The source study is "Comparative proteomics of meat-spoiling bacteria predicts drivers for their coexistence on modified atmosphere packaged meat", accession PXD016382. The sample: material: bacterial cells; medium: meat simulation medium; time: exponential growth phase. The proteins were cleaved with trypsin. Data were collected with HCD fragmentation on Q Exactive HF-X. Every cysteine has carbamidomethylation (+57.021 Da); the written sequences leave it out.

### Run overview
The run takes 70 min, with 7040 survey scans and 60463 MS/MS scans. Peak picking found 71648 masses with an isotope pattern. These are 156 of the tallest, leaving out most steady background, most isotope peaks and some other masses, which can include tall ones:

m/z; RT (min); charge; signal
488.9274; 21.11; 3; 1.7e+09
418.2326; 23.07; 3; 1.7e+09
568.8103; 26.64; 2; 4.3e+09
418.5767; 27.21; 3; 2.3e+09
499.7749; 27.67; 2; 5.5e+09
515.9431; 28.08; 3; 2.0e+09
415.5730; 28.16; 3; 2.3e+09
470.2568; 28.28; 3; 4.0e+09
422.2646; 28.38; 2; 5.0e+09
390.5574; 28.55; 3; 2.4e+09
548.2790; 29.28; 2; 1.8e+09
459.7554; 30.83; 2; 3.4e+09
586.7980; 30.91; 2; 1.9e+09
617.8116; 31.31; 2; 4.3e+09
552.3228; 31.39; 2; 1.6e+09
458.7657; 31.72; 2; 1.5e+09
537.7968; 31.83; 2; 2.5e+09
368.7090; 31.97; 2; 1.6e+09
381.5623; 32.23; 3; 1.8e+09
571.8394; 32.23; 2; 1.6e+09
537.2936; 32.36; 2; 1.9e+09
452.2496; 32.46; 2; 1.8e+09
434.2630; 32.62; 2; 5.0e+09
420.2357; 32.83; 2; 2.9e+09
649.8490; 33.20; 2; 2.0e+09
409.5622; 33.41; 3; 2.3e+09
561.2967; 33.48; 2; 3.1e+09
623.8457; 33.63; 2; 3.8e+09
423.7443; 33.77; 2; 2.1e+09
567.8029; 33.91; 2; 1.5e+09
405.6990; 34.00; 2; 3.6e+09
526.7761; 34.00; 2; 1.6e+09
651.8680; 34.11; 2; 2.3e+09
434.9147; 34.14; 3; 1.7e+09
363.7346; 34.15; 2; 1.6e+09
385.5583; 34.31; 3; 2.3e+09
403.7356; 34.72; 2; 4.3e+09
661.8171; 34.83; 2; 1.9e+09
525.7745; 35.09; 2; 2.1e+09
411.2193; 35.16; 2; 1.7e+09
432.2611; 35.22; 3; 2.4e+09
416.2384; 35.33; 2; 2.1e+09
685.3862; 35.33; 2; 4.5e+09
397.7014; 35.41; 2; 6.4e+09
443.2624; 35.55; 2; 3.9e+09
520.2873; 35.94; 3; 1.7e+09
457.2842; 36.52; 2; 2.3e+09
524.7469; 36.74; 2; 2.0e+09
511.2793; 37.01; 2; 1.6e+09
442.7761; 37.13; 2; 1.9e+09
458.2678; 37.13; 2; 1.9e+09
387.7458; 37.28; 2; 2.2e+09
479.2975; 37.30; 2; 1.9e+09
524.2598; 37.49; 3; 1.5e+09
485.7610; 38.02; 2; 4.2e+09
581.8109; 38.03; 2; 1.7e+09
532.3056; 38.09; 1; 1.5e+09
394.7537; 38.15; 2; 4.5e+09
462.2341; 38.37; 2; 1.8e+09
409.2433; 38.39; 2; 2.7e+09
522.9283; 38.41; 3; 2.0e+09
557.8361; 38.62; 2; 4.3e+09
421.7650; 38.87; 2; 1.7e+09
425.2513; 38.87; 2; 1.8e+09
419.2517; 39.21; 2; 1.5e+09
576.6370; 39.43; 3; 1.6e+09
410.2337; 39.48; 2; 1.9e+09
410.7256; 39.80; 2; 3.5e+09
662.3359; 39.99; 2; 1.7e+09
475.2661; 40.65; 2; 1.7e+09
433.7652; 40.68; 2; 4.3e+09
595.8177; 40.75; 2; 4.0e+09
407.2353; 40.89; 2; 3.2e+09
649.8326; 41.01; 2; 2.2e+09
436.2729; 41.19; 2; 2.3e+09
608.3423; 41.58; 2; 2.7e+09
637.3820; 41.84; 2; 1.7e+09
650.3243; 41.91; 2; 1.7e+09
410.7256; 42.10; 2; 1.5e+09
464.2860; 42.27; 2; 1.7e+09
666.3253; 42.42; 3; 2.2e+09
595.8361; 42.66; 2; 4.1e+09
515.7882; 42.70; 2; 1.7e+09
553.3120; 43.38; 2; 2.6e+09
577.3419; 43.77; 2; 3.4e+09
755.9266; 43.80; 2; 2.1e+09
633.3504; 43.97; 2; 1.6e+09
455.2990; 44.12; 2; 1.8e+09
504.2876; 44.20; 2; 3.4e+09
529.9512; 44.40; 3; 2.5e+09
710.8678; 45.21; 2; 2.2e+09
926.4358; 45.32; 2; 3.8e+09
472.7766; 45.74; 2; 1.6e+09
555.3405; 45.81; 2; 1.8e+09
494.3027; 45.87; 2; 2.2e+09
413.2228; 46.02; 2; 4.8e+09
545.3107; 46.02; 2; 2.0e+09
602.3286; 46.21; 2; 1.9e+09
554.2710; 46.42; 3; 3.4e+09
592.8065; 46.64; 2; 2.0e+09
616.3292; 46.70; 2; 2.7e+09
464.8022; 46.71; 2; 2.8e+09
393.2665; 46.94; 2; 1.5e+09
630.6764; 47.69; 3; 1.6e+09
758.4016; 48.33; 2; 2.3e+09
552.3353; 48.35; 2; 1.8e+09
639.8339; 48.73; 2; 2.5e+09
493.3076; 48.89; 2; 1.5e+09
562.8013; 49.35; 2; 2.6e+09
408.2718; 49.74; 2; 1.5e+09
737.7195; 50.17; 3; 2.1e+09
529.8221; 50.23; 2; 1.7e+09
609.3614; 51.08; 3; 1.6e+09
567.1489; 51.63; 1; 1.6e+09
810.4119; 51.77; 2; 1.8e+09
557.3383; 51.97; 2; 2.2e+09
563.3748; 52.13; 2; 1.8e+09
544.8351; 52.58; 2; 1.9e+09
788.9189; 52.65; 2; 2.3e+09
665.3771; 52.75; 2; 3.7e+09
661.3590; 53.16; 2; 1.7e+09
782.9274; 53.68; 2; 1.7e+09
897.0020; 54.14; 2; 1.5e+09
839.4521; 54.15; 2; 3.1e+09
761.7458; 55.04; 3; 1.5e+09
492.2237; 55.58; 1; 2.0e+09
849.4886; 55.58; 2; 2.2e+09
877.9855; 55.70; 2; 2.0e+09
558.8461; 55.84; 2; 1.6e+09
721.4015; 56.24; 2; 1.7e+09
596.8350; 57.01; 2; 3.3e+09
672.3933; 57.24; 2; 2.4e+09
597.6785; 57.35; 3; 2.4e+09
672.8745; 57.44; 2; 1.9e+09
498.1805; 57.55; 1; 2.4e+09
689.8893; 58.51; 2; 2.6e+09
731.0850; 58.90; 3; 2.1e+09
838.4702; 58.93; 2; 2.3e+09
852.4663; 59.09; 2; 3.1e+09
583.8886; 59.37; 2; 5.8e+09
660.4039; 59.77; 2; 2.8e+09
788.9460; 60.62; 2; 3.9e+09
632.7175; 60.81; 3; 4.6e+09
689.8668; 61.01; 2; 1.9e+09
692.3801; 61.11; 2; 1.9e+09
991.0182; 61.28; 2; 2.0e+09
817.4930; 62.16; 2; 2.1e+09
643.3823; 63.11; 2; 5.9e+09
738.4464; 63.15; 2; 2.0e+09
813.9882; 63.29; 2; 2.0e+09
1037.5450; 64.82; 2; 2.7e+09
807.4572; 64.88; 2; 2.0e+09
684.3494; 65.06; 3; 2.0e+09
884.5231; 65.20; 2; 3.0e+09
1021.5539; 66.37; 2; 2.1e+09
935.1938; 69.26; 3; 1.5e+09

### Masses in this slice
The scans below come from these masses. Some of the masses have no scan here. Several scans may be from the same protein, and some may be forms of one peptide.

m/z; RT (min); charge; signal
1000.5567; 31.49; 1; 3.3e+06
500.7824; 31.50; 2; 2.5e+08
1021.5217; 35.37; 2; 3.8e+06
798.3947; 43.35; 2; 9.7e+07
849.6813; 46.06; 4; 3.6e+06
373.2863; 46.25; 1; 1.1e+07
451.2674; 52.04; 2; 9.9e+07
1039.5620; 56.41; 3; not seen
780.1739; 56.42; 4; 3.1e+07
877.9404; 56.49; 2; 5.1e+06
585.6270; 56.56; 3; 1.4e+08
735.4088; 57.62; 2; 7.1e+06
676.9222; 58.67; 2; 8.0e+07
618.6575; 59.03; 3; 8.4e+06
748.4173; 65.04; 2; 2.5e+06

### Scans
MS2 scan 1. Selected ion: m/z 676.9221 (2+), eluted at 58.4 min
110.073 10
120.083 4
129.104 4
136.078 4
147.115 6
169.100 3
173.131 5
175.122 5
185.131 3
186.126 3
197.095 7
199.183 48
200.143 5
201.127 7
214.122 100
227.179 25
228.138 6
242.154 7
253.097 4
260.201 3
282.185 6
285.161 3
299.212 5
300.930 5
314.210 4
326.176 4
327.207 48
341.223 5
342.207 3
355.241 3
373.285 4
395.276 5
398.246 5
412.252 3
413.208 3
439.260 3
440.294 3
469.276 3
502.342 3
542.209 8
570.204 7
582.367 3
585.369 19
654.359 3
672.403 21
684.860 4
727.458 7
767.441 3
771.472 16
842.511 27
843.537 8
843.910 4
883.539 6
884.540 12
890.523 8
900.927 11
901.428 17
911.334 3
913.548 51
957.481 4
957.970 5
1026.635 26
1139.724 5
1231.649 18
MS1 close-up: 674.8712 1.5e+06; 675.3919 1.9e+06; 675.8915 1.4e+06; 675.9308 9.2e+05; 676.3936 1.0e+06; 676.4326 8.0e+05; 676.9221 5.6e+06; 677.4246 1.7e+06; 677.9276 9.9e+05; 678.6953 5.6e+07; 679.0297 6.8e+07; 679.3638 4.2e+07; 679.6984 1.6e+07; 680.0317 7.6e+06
Proposed sequence: VNIIAAVSPDLIK (very high)
Protein: Alanine--tRNA ligase (alaS, A0A1D2KAI1)
Assignments:
147.12	y1
260.20	y2
373.29	y3
585.37	y5
672.40	y6
771.47	y7
842.51	y8
913.55	y9
1026.64	y10
1139.72	y11
214.12	b2
327.21	b3
440.29	b4
582.37	b6
129.10	y1-H2O
197.10	b2-NH3
186.13	a2
299.21	a3
185.13	internal-IA
199.18	internal-II-CO
200.14	internal-NI-CO
227.18	internal-II
228.14	internal-NI
242.15	internal-AAV
326.18	internal-PDL
341.22	internal-NII
342.21	internal-DLI
355.24	internal-IAAV
413.21	internal-SPDL
439.26	internal-PDLI

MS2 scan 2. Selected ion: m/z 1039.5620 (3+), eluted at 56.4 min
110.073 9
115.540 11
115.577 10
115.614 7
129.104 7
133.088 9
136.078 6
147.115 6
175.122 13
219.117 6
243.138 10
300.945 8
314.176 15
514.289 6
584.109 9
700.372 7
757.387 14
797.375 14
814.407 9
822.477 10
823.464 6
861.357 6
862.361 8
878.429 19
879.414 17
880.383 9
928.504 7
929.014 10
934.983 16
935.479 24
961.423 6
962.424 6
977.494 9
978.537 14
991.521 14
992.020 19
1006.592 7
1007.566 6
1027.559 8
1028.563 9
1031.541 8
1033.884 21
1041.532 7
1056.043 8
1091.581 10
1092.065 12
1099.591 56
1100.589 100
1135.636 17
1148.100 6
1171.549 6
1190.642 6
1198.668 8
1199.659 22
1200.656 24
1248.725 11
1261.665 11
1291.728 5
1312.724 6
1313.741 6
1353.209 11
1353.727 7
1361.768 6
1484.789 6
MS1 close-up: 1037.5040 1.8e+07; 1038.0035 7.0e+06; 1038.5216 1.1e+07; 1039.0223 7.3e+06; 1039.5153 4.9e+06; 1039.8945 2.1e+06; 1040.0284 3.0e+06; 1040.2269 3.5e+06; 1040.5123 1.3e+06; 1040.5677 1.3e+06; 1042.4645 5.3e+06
Proposed sequence: RIEAVTSQAAYAHDNQLIEALSTTATTLK (high)
Protein: Alanine--tRNA ligase (alaS, A0A1D2KAI1)
Assignments:
147.12	y1
822.48	y8
1006.59	y10
1135.64	y11
1248.73	y12
928.50	y17^2+
1027.56	b10
514.29	b10^2+
1190.64	b11
1261.67	b12
757.39	b14^2+
814.41	b15^2+
878.43	b16^2+
934.98	b17^2+
991.52	b18^2+
1056.04	b19^2+
1091.58	b20^2+
1148.10	b21^2+
129.10	y1-H2O
1033.88	precursor-NH3^3+
314.18	internal-IEA
110.07	imm H
136.08	imm Y
929.01	y17^2+ M+1
935.48	b17^2+ M+1
992.02	b18^2+ M+1
1028.56	b10 M+1

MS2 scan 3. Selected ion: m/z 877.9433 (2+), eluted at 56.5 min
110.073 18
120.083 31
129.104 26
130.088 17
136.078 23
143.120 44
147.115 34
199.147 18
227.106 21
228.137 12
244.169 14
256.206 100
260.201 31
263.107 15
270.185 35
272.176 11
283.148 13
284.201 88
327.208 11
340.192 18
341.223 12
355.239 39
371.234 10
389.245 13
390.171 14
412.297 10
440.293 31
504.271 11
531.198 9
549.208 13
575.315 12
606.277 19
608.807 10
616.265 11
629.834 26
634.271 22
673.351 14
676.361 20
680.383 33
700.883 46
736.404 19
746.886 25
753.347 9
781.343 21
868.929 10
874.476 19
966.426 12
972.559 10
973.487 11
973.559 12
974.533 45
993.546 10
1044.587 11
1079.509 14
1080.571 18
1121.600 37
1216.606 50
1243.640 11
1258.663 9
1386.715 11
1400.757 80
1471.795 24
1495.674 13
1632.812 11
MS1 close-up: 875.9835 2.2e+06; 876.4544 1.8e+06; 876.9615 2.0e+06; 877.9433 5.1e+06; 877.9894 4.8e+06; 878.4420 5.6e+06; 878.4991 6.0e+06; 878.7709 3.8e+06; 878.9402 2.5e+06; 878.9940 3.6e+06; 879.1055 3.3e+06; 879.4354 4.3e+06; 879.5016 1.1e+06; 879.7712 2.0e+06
Proposed sequence: FDFSHFGQITADELK (high)
Protein: Alanine--tRNA ligase (alaS, A0A1D2KAI1)
Assignments:
147.12	y1
260.20	y2
389.25	y3
504.27	y4
575.32	y5
676.36	y6
974.53	y9
1121.60	y10
1258.66	y11
629.83	y11^2+
673.35	y12^2+
746.89	y13^2+
263.11	b2
634.27	b5
781.34	b6
966.43	b8
1079.51	b9
1495.67	b13
129.10	y1-H2O
130.09	y1-NH3
371.23	y3-H2O
616.27	b5-H2O
606.28	a5
753.35	a6
868.93	precursor-H2O^2+
110.07	imm H
120.08	imm F

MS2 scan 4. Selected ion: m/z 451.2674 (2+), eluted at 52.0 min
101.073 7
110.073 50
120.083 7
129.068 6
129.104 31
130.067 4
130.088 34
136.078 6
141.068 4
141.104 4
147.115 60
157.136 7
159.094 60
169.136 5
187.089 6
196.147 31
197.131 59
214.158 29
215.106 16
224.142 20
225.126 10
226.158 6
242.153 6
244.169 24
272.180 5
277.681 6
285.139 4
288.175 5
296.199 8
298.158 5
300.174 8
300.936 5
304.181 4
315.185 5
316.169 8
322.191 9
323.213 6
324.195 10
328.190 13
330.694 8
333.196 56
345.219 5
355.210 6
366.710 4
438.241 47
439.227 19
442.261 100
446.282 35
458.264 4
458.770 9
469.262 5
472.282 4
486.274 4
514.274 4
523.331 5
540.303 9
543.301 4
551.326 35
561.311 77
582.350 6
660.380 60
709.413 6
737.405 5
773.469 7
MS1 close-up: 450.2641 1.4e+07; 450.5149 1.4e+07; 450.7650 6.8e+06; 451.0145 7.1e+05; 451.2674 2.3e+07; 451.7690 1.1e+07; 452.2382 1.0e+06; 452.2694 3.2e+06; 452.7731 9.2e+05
Proposed sequence: QLVDLWK (very high)
Protein: Alanine--tRNA ligase (alaS, A0A1D2KAI1)
Assignments:
147.12	y1
333.20	y2
446.28	y3
561.31	y4
660.38	y5
330.69	y5^2+
773.47	y6
242.15	b2
129.10	y1-H2O
130.09	y1-NH3
315.19	y2-H2O
316.17	y2-NH3
543.30	y4-H2O
224.14	b2-H2O
225.13	b2-NH3
323.21	b3-H2O
324.20	b3-NH3
438.24	b4-H2O
439.23	b4-NH3
551.33	b5-H2O
737.41	b6-H2O
101.07	a1
214.16	a2
442.26	precursor-H2O^2+
215.11	internal-VD
272.18	internal-LW-CO
300.17	internal-LW
328.19	internal-LVD
514.27	internal-VDLW
159.09	imm W

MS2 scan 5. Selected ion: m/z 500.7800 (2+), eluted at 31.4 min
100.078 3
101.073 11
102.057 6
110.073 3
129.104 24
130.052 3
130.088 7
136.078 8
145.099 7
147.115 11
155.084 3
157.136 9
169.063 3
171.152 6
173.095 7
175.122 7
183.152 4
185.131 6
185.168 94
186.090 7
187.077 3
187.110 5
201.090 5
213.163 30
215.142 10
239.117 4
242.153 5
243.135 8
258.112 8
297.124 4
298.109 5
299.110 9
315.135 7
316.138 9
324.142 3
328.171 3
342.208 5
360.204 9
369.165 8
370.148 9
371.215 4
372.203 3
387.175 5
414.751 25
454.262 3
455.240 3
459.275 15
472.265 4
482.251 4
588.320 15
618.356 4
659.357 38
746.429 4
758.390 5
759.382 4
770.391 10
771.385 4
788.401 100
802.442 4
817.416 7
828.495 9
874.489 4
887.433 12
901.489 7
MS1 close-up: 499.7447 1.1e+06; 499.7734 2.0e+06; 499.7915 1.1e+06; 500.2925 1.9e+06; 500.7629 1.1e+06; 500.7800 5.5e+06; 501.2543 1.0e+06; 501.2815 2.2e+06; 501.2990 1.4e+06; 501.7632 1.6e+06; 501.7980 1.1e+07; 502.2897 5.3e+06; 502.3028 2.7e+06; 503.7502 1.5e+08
Proposed sequence: VIEAEVNAR (very high)
Protein: Alanine--tRNA ligase (alaS, A0A1D2KAI1)
Assignments:
175.12	y1
360.20	y3
459.28	y4
588.32	y5
659.36	y6
788.40	y7
901.49	y8
213.16	b2
342.21	b3
770.39	y7-H2O
185.17	a2
173.10	internal-EA-CO
186.09	internal-NA
201.09	internal-EA
102.06	imm E

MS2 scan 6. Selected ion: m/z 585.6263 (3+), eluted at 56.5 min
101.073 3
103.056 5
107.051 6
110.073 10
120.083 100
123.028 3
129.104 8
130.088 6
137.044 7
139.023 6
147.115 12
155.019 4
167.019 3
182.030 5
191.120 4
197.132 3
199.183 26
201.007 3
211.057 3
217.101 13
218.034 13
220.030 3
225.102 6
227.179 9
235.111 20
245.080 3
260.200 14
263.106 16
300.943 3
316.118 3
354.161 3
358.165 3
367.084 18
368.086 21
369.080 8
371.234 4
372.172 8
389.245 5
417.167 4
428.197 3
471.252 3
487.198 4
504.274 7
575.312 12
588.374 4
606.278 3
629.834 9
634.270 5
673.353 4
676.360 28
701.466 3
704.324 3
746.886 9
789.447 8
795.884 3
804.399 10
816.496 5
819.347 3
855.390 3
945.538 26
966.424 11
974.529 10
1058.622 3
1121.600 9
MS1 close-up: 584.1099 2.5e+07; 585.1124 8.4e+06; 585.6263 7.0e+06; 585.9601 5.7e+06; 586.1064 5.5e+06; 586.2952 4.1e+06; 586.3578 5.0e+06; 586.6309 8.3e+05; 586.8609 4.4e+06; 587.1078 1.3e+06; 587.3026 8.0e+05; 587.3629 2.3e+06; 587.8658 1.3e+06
The same neutral mass as scan 3, at another charge and at about the same time. Shared peaks include scan 3's y4, y5, y6, y9, y10, y11^2+, y12^2+ and y13^2+.
Proposed sequence: FDFSHFGQITADELK (very high)
Protein: Alanine--tRNA ligase (alaS, A0A1D2KAI1)
Assignments:
147.12	y1
260.20	y2
389.25	y3
504.27	y4
575.31	y5
676.36	y6
789.45	y7
974.53	y9
1121.60	y10
629.83	y11^2+
673.35	y12^2+
746.89	y13^2+
804.40	y14^2+
263.11	b2
634.27	b5
966.42	b8
129.10	y1-H2O
130.09	y1-NH3
371.23	y3-H2O
795.88	y14-NH3^2+
235.11	a2
606.28	a5
225.10	internal-SH
245.08	internal-DE
316.12	internal-ADE
354.16	internal-FSH-H2O
358.17	internal-DEL
372.17	internal-FSH
417.17	internal-TADE
487.20	internal-DFSH
101.07	imm Q
110.07	imm H
120.08	imm F

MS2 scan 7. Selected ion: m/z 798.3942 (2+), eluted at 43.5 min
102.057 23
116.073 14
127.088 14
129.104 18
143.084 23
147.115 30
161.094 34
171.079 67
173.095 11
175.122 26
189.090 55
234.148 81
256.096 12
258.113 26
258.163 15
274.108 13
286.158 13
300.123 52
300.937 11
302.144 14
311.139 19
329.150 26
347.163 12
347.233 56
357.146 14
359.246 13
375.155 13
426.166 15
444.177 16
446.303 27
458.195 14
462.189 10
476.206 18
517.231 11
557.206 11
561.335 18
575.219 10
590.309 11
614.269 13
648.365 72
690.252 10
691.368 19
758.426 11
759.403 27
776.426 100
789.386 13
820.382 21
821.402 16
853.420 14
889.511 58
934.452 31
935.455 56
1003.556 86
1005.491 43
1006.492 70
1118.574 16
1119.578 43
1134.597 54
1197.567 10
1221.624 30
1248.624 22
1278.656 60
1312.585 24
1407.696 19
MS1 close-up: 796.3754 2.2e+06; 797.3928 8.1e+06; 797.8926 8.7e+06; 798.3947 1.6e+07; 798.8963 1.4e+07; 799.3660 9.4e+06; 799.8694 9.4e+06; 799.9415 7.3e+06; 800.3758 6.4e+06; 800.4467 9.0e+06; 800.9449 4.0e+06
Proposed sequence: STEGSMNIQSDVLSK (very high)
Protein: Alanine--tRNA ligase (alaS, A0A1D2KAI1)
Assignments:
147.12	y1
234.15	y2
347.23	y3
446.30	y4
561.34	y5
648.37	y6
776.43	y7
889.51	y8
1003.56	y9
1134.60	y10
1221.62	y11
1278.66	y12
1407.70	y13
189.09	b2
375.16	b4
462.19	b5
129.10	y1-H2O
759.40	y7-NH3
171.08	b2-H2O
300.12	b3-H2O
357.15	b4-H2O
444.18	b5-H2O
575.22	b6-H2O
690.25	b7-NH3
161.09	a2
789.39	precursor-H2O^2+
256.10	internal-EGS-H2O
274.11	internal-EGS
102.06	imm E
Looks chimeric with: SSTAELANETCAAIR/2 at m/z 797.39, with y1 175.12, b4 347.16, y3 359.25, b5 476.21, y6 691.37, y8 934.45, y9 1005.49, y10 1118.57

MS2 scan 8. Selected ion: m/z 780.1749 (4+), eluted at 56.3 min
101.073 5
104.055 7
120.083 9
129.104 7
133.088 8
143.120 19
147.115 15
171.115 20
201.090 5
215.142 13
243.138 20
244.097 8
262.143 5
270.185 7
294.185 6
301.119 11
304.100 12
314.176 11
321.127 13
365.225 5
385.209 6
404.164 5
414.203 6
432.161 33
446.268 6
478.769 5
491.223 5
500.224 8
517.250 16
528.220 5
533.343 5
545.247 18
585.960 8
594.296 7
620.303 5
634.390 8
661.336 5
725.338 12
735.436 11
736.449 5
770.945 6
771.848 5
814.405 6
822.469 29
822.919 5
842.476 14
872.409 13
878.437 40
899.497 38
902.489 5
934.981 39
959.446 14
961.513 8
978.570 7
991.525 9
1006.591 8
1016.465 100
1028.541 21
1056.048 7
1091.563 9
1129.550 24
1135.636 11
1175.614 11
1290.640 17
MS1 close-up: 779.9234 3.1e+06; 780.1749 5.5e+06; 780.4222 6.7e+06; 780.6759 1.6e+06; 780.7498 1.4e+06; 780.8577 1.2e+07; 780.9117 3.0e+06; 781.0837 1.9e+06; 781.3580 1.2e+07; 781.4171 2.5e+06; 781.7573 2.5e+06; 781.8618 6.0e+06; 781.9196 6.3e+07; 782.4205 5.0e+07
Proposed sequence: RIEAVTSQAAYAHDNQLIEALSTTATTLK via the M+1 peak (high)
Protein: Alanine--tRNA ligase (alaS, A0A1D2KAI1)
Assignments:
147.12	y1
634.39	y6
735.44	y7
822.47	y8
1006.59	y10
1135.64	y11
478.77	b9^2+
814.41	b15^2+
878.44	b16^2+
585.96	b16^3+
934.98	b17^2+
991.53	b18^2+
1056.05	b19^2+
1091.56	b20^2+
129.10	y1-H2O
314.18	internal-IEA
101.07	imm Q

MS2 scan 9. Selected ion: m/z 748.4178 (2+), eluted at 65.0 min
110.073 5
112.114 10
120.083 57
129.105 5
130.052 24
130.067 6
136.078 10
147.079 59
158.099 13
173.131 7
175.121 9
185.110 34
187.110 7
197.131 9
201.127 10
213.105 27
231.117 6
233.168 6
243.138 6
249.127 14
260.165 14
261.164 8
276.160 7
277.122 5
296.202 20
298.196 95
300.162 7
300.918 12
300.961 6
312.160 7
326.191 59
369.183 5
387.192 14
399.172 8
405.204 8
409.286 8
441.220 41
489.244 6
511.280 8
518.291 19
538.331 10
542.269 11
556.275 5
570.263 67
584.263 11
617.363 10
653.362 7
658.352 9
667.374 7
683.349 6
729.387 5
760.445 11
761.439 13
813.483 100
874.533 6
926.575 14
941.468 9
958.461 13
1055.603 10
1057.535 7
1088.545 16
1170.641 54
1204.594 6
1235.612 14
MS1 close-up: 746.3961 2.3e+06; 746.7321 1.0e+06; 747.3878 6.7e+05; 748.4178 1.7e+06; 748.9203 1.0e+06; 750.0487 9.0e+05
Proposed sequence: (+26)-IWDEIPVVIEEK (high)
Protein: Alanine--tRNA ligase (alaS, A0A1D2KAI1)
Assignments:
276.16	y2
405.20	y3
518.29	y4
617.36	y5
813.48	y7
926.58	y8
1055.60	y9
1170.64	y10
326.19	b2
441.22	b3
570.26	b4
683.35	b5
129.11	y1-H2O
387.19	y3-H2O
112.11	a1
298.20	a2
542.27	a4
197.13	internal-PV
243.14	internal-EI
296.20	internal-PVV
409.29	internal-IPVV
538.33	internal-PVVIE
667.37	internal-PVVIEE

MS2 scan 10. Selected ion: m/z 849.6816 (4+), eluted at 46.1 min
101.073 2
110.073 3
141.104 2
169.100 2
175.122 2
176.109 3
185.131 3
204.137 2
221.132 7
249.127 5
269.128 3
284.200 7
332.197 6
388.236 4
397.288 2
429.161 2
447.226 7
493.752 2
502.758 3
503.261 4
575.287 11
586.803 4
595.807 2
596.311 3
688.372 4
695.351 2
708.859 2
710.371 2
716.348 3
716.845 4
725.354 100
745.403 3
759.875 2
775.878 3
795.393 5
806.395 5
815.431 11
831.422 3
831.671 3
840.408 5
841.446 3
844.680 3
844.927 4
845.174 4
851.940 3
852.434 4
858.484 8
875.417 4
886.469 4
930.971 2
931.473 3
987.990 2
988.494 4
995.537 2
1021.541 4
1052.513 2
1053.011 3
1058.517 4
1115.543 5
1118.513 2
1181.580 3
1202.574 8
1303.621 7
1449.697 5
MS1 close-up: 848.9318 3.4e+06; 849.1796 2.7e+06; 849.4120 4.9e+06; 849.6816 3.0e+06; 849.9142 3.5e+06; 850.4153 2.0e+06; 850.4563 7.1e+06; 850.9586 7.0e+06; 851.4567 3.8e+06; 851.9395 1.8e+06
Proposed sequence: APQQQNLHSVSVENGTLAEGSSYHLEIDAAAR via the M+3 peak (moderate); else APQQQNLHSVSVEN(deam)GTLAEGSSYHLEIDAAAR via the M+2 peak (very low)
Protein: Alanine--tRNA ligase (alaS, A0A1D2KAI1)
Assignments under the best match:
175.12	y1
388.24	y4
503.26	y5
745.40	y7
858.48	y8
995.54	y9
695.35	y13^2+
759.88	y14^2+
851.94	y16^2+
930.97	y18^2+
987.99	y19^2+
1052.51	y20^2+
169.10	b2
502.76	b9^2+
595.81	b11^2+
795.39	b15^2+
841.45	y8-NH3
493.75	b9-H2O^2+
586.80	b11-H2O^2+
141.10	a2
844.68	precursor-NH3^4+
101.07	imm Q
110.07	imm H
596.31	b11^2+ M+1
844.93	precursor-NH3^4+ M+1
845.17	precursor-NH3^4+ M+2
852.43	y16^2+ M+1
931.47	y18^2+ M+1
988.49	y19^2+ M+1
1053.01	y20^2+ M+1

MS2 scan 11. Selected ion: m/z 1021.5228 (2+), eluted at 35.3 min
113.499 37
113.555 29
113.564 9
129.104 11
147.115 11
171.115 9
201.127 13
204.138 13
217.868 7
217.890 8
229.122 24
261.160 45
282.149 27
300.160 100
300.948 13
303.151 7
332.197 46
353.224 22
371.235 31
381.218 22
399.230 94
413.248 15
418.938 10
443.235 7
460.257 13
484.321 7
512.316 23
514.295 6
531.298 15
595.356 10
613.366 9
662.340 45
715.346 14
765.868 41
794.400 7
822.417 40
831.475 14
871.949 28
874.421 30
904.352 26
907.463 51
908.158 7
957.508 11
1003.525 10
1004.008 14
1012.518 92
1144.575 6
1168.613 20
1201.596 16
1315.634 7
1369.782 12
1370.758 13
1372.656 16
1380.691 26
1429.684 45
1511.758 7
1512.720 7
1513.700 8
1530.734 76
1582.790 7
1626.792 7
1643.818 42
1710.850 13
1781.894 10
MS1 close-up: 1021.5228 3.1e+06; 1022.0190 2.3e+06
Proposed sequence: EVAVITGGNGGGRPDMAQAGGK (very high)
Protein: Alanine--tRNA ligase (alaS, A0A1D2KAI1)
Assignments:
147.12	y1
204.14	y2
261.16	y3
332.20	y4
460.26	y5
531.30	y6
662.34	y7
874.42	y9
1144.58	y12
1201.60	y13
1315.63	y14
1372.66	y15
1429.68	y16
715.35	y16^2+
1530.73	y17
765.87	y17^2+
1643.82	y18
822.42	y18^2+
871.95	y19^2+
907.46	y20^2+
229.12	b2
300.16	b3
399.23	b4
512.32	b5
613.37	b6
1012.52	b12
1168.61	b13
1380.69	b15
1511.76	b16
1582.79	b17
1710.85	b18
1781.89	b19
129.10	y1-H2O
443.24	y5-NH3
1512.72	y17-H2O
1513.70	y17-NH3
1626.79	y18-NH3
282.15	b3-H2O
381.22	b4-H2O
595.36	b6-H2O
201.13	a2
371.24	a4
484.32	a5
171.12	internal-VA

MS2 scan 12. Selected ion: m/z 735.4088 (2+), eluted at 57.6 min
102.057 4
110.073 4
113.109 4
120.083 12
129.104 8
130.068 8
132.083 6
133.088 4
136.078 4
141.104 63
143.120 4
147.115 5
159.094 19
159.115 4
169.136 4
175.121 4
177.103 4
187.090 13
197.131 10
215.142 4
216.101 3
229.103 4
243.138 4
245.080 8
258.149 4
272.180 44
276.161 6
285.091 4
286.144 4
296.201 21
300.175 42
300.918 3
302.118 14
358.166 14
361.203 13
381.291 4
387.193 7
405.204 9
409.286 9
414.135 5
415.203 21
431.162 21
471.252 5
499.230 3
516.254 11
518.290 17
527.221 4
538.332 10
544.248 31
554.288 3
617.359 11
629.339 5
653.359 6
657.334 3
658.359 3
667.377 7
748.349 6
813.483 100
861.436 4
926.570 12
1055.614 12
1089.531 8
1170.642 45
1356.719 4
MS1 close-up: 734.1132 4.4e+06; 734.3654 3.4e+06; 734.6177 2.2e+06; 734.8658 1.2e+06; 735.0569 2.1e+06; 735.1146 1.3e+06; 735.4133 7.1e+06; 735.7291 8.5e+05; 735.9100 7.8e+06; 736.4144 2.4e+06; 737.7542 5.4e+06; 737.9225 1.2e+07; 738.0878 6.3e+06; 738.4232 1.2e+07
Against scan 9, the neutral mass is about 26.02 Da lighter. Shared peaks include that scan's y2, y3, y4, y5, y7, y8, y9 and y10. Shifted by that mass: scan 9's b2 to 300.18, b3 to 415.20, b4 to 544.25, b5 to 657.33.
Proposed sequence: IWDEIPVVIEEK (very high)
Protein: Alanine--tRNA ligase (alaS, A0A1D2KAI1)
Assignments:
147.12	y1
276.16	y2
405.20	y3
518.29	y4
617.36	y5
813.48	y7
926.57	y8
1055.61	y9
1170.64	y10
1356.72	y11
300.18	b2
415.20	b3
544.25	b4
657.33	b5
129.10	y1-H2O
258.15	y2-H2O
387.19	y3-H2O
272.18	a2
516.25	a4
629.34	a5
169.14	internal-PV-CO
197.13	internal-PV
215.14	internal-EI-CO
243.14	internal-EI
245.08	internal-DE
296.20	internal-PVV
302.12	internal-WD
358.17	internal-DEI
409.29	internal-IPVV
431.16	internal-WDE
471.25	internal-VIEE
538.33	internal-PVVIE
667.38	internal-PVVIEE
102.06	imm E
159.09	imm W

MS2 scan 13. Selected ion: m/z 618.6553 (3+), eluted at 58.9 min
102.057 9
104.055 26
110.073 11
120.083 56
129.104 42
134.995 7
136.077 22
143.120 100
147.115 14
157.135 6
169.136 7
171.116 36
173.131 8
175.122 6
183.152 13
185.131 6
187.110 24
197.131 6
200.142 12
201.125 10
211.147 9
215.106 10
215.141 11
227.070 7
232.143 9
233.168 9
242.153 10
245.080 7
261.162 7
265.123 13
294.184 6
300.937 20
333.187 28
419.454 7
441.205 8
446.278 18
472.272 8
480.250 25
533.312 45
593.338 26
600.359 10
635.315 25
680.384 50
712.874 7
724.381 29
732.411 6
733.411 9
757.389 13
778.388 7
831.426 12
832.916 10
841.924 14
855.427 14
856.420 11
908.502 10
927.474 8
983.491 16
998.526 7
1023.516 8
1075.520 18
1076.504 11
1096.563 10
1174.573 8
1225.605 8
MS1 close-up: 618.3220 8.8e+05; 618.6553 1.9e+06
Proposed sequence: GIEEAKELGAMMLFGEK via the M+1 peak (very high)
Protein: Alanine--tRNA ligase (alaS, A0A1D2KAI1)
Assignments:
147.12	y1
333.19	y3
480.25	y4
593.34	y5
724.38	y6
855.43	y7
983.49	y9
1096.56	y10
1225.61	y11
712.87	y13^2+
841.92	y15^2+
171.12	b2
757.39	b7
927.47	b9
998.53	b10
129.10	y1-H2O
832.92	y15-H2O^2+
143.12	a2
242.15	internal-LGA
102.06	imm E
104.06	imm M
120.08	imm F

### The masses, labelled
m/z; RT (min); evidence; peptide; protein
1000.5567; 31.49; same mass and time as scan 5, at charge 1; VIEAEVNAR; alaS
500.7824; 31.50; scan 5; VIEAEVNAR; alaS
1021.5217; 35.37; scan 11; EVAVITGGNGGGRPDMAQAGGK; alaS
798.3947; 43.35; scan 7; STEGSMNIQSDVLSK; alaS
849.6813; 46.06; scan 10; APQQQNLHSVSVENGTLAEGSSYHLEIDAAAR via the M+3 peak (uncertain); alaS
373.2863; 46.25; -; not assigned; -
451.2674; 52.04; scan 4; QLVDLWK; alaS
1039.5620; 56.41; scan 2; RIEAVTSQAAYAHDNQLIEALSTTATTLK; alaS
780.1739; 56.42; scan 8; RIEAVTSQAAYAHDNQLIEALSTTATTLK via the M+1 peak; alaS
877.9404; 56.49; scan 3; FDFSHFGQITADELK; alaS
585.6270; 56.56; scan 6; FDFSHFGQITADELK; alaS
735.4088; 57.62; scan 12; IWDEIPVVIEEK; alaS
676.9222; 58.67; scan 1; VNIIAAVSPDLIK; alaS
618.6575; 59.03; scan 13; GIEEAKELGAMMLFGEK via the M+1 peak; alaS
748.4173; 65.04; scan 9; (+26)-IWDEIPVVIEEK; alaS

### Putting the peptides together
- Scans 1, 2, 3, 4, 5, 6, 7, 8, 9, 10, 11, 12 and 13: 10 peptides of Alanine--tRNA ligase (alaS, A0A1D2KAI1). These scans cover residues 442-456, 532-563, 602-654, 700-728, 794-800, 819-831 and 842-863 of its 881 residues.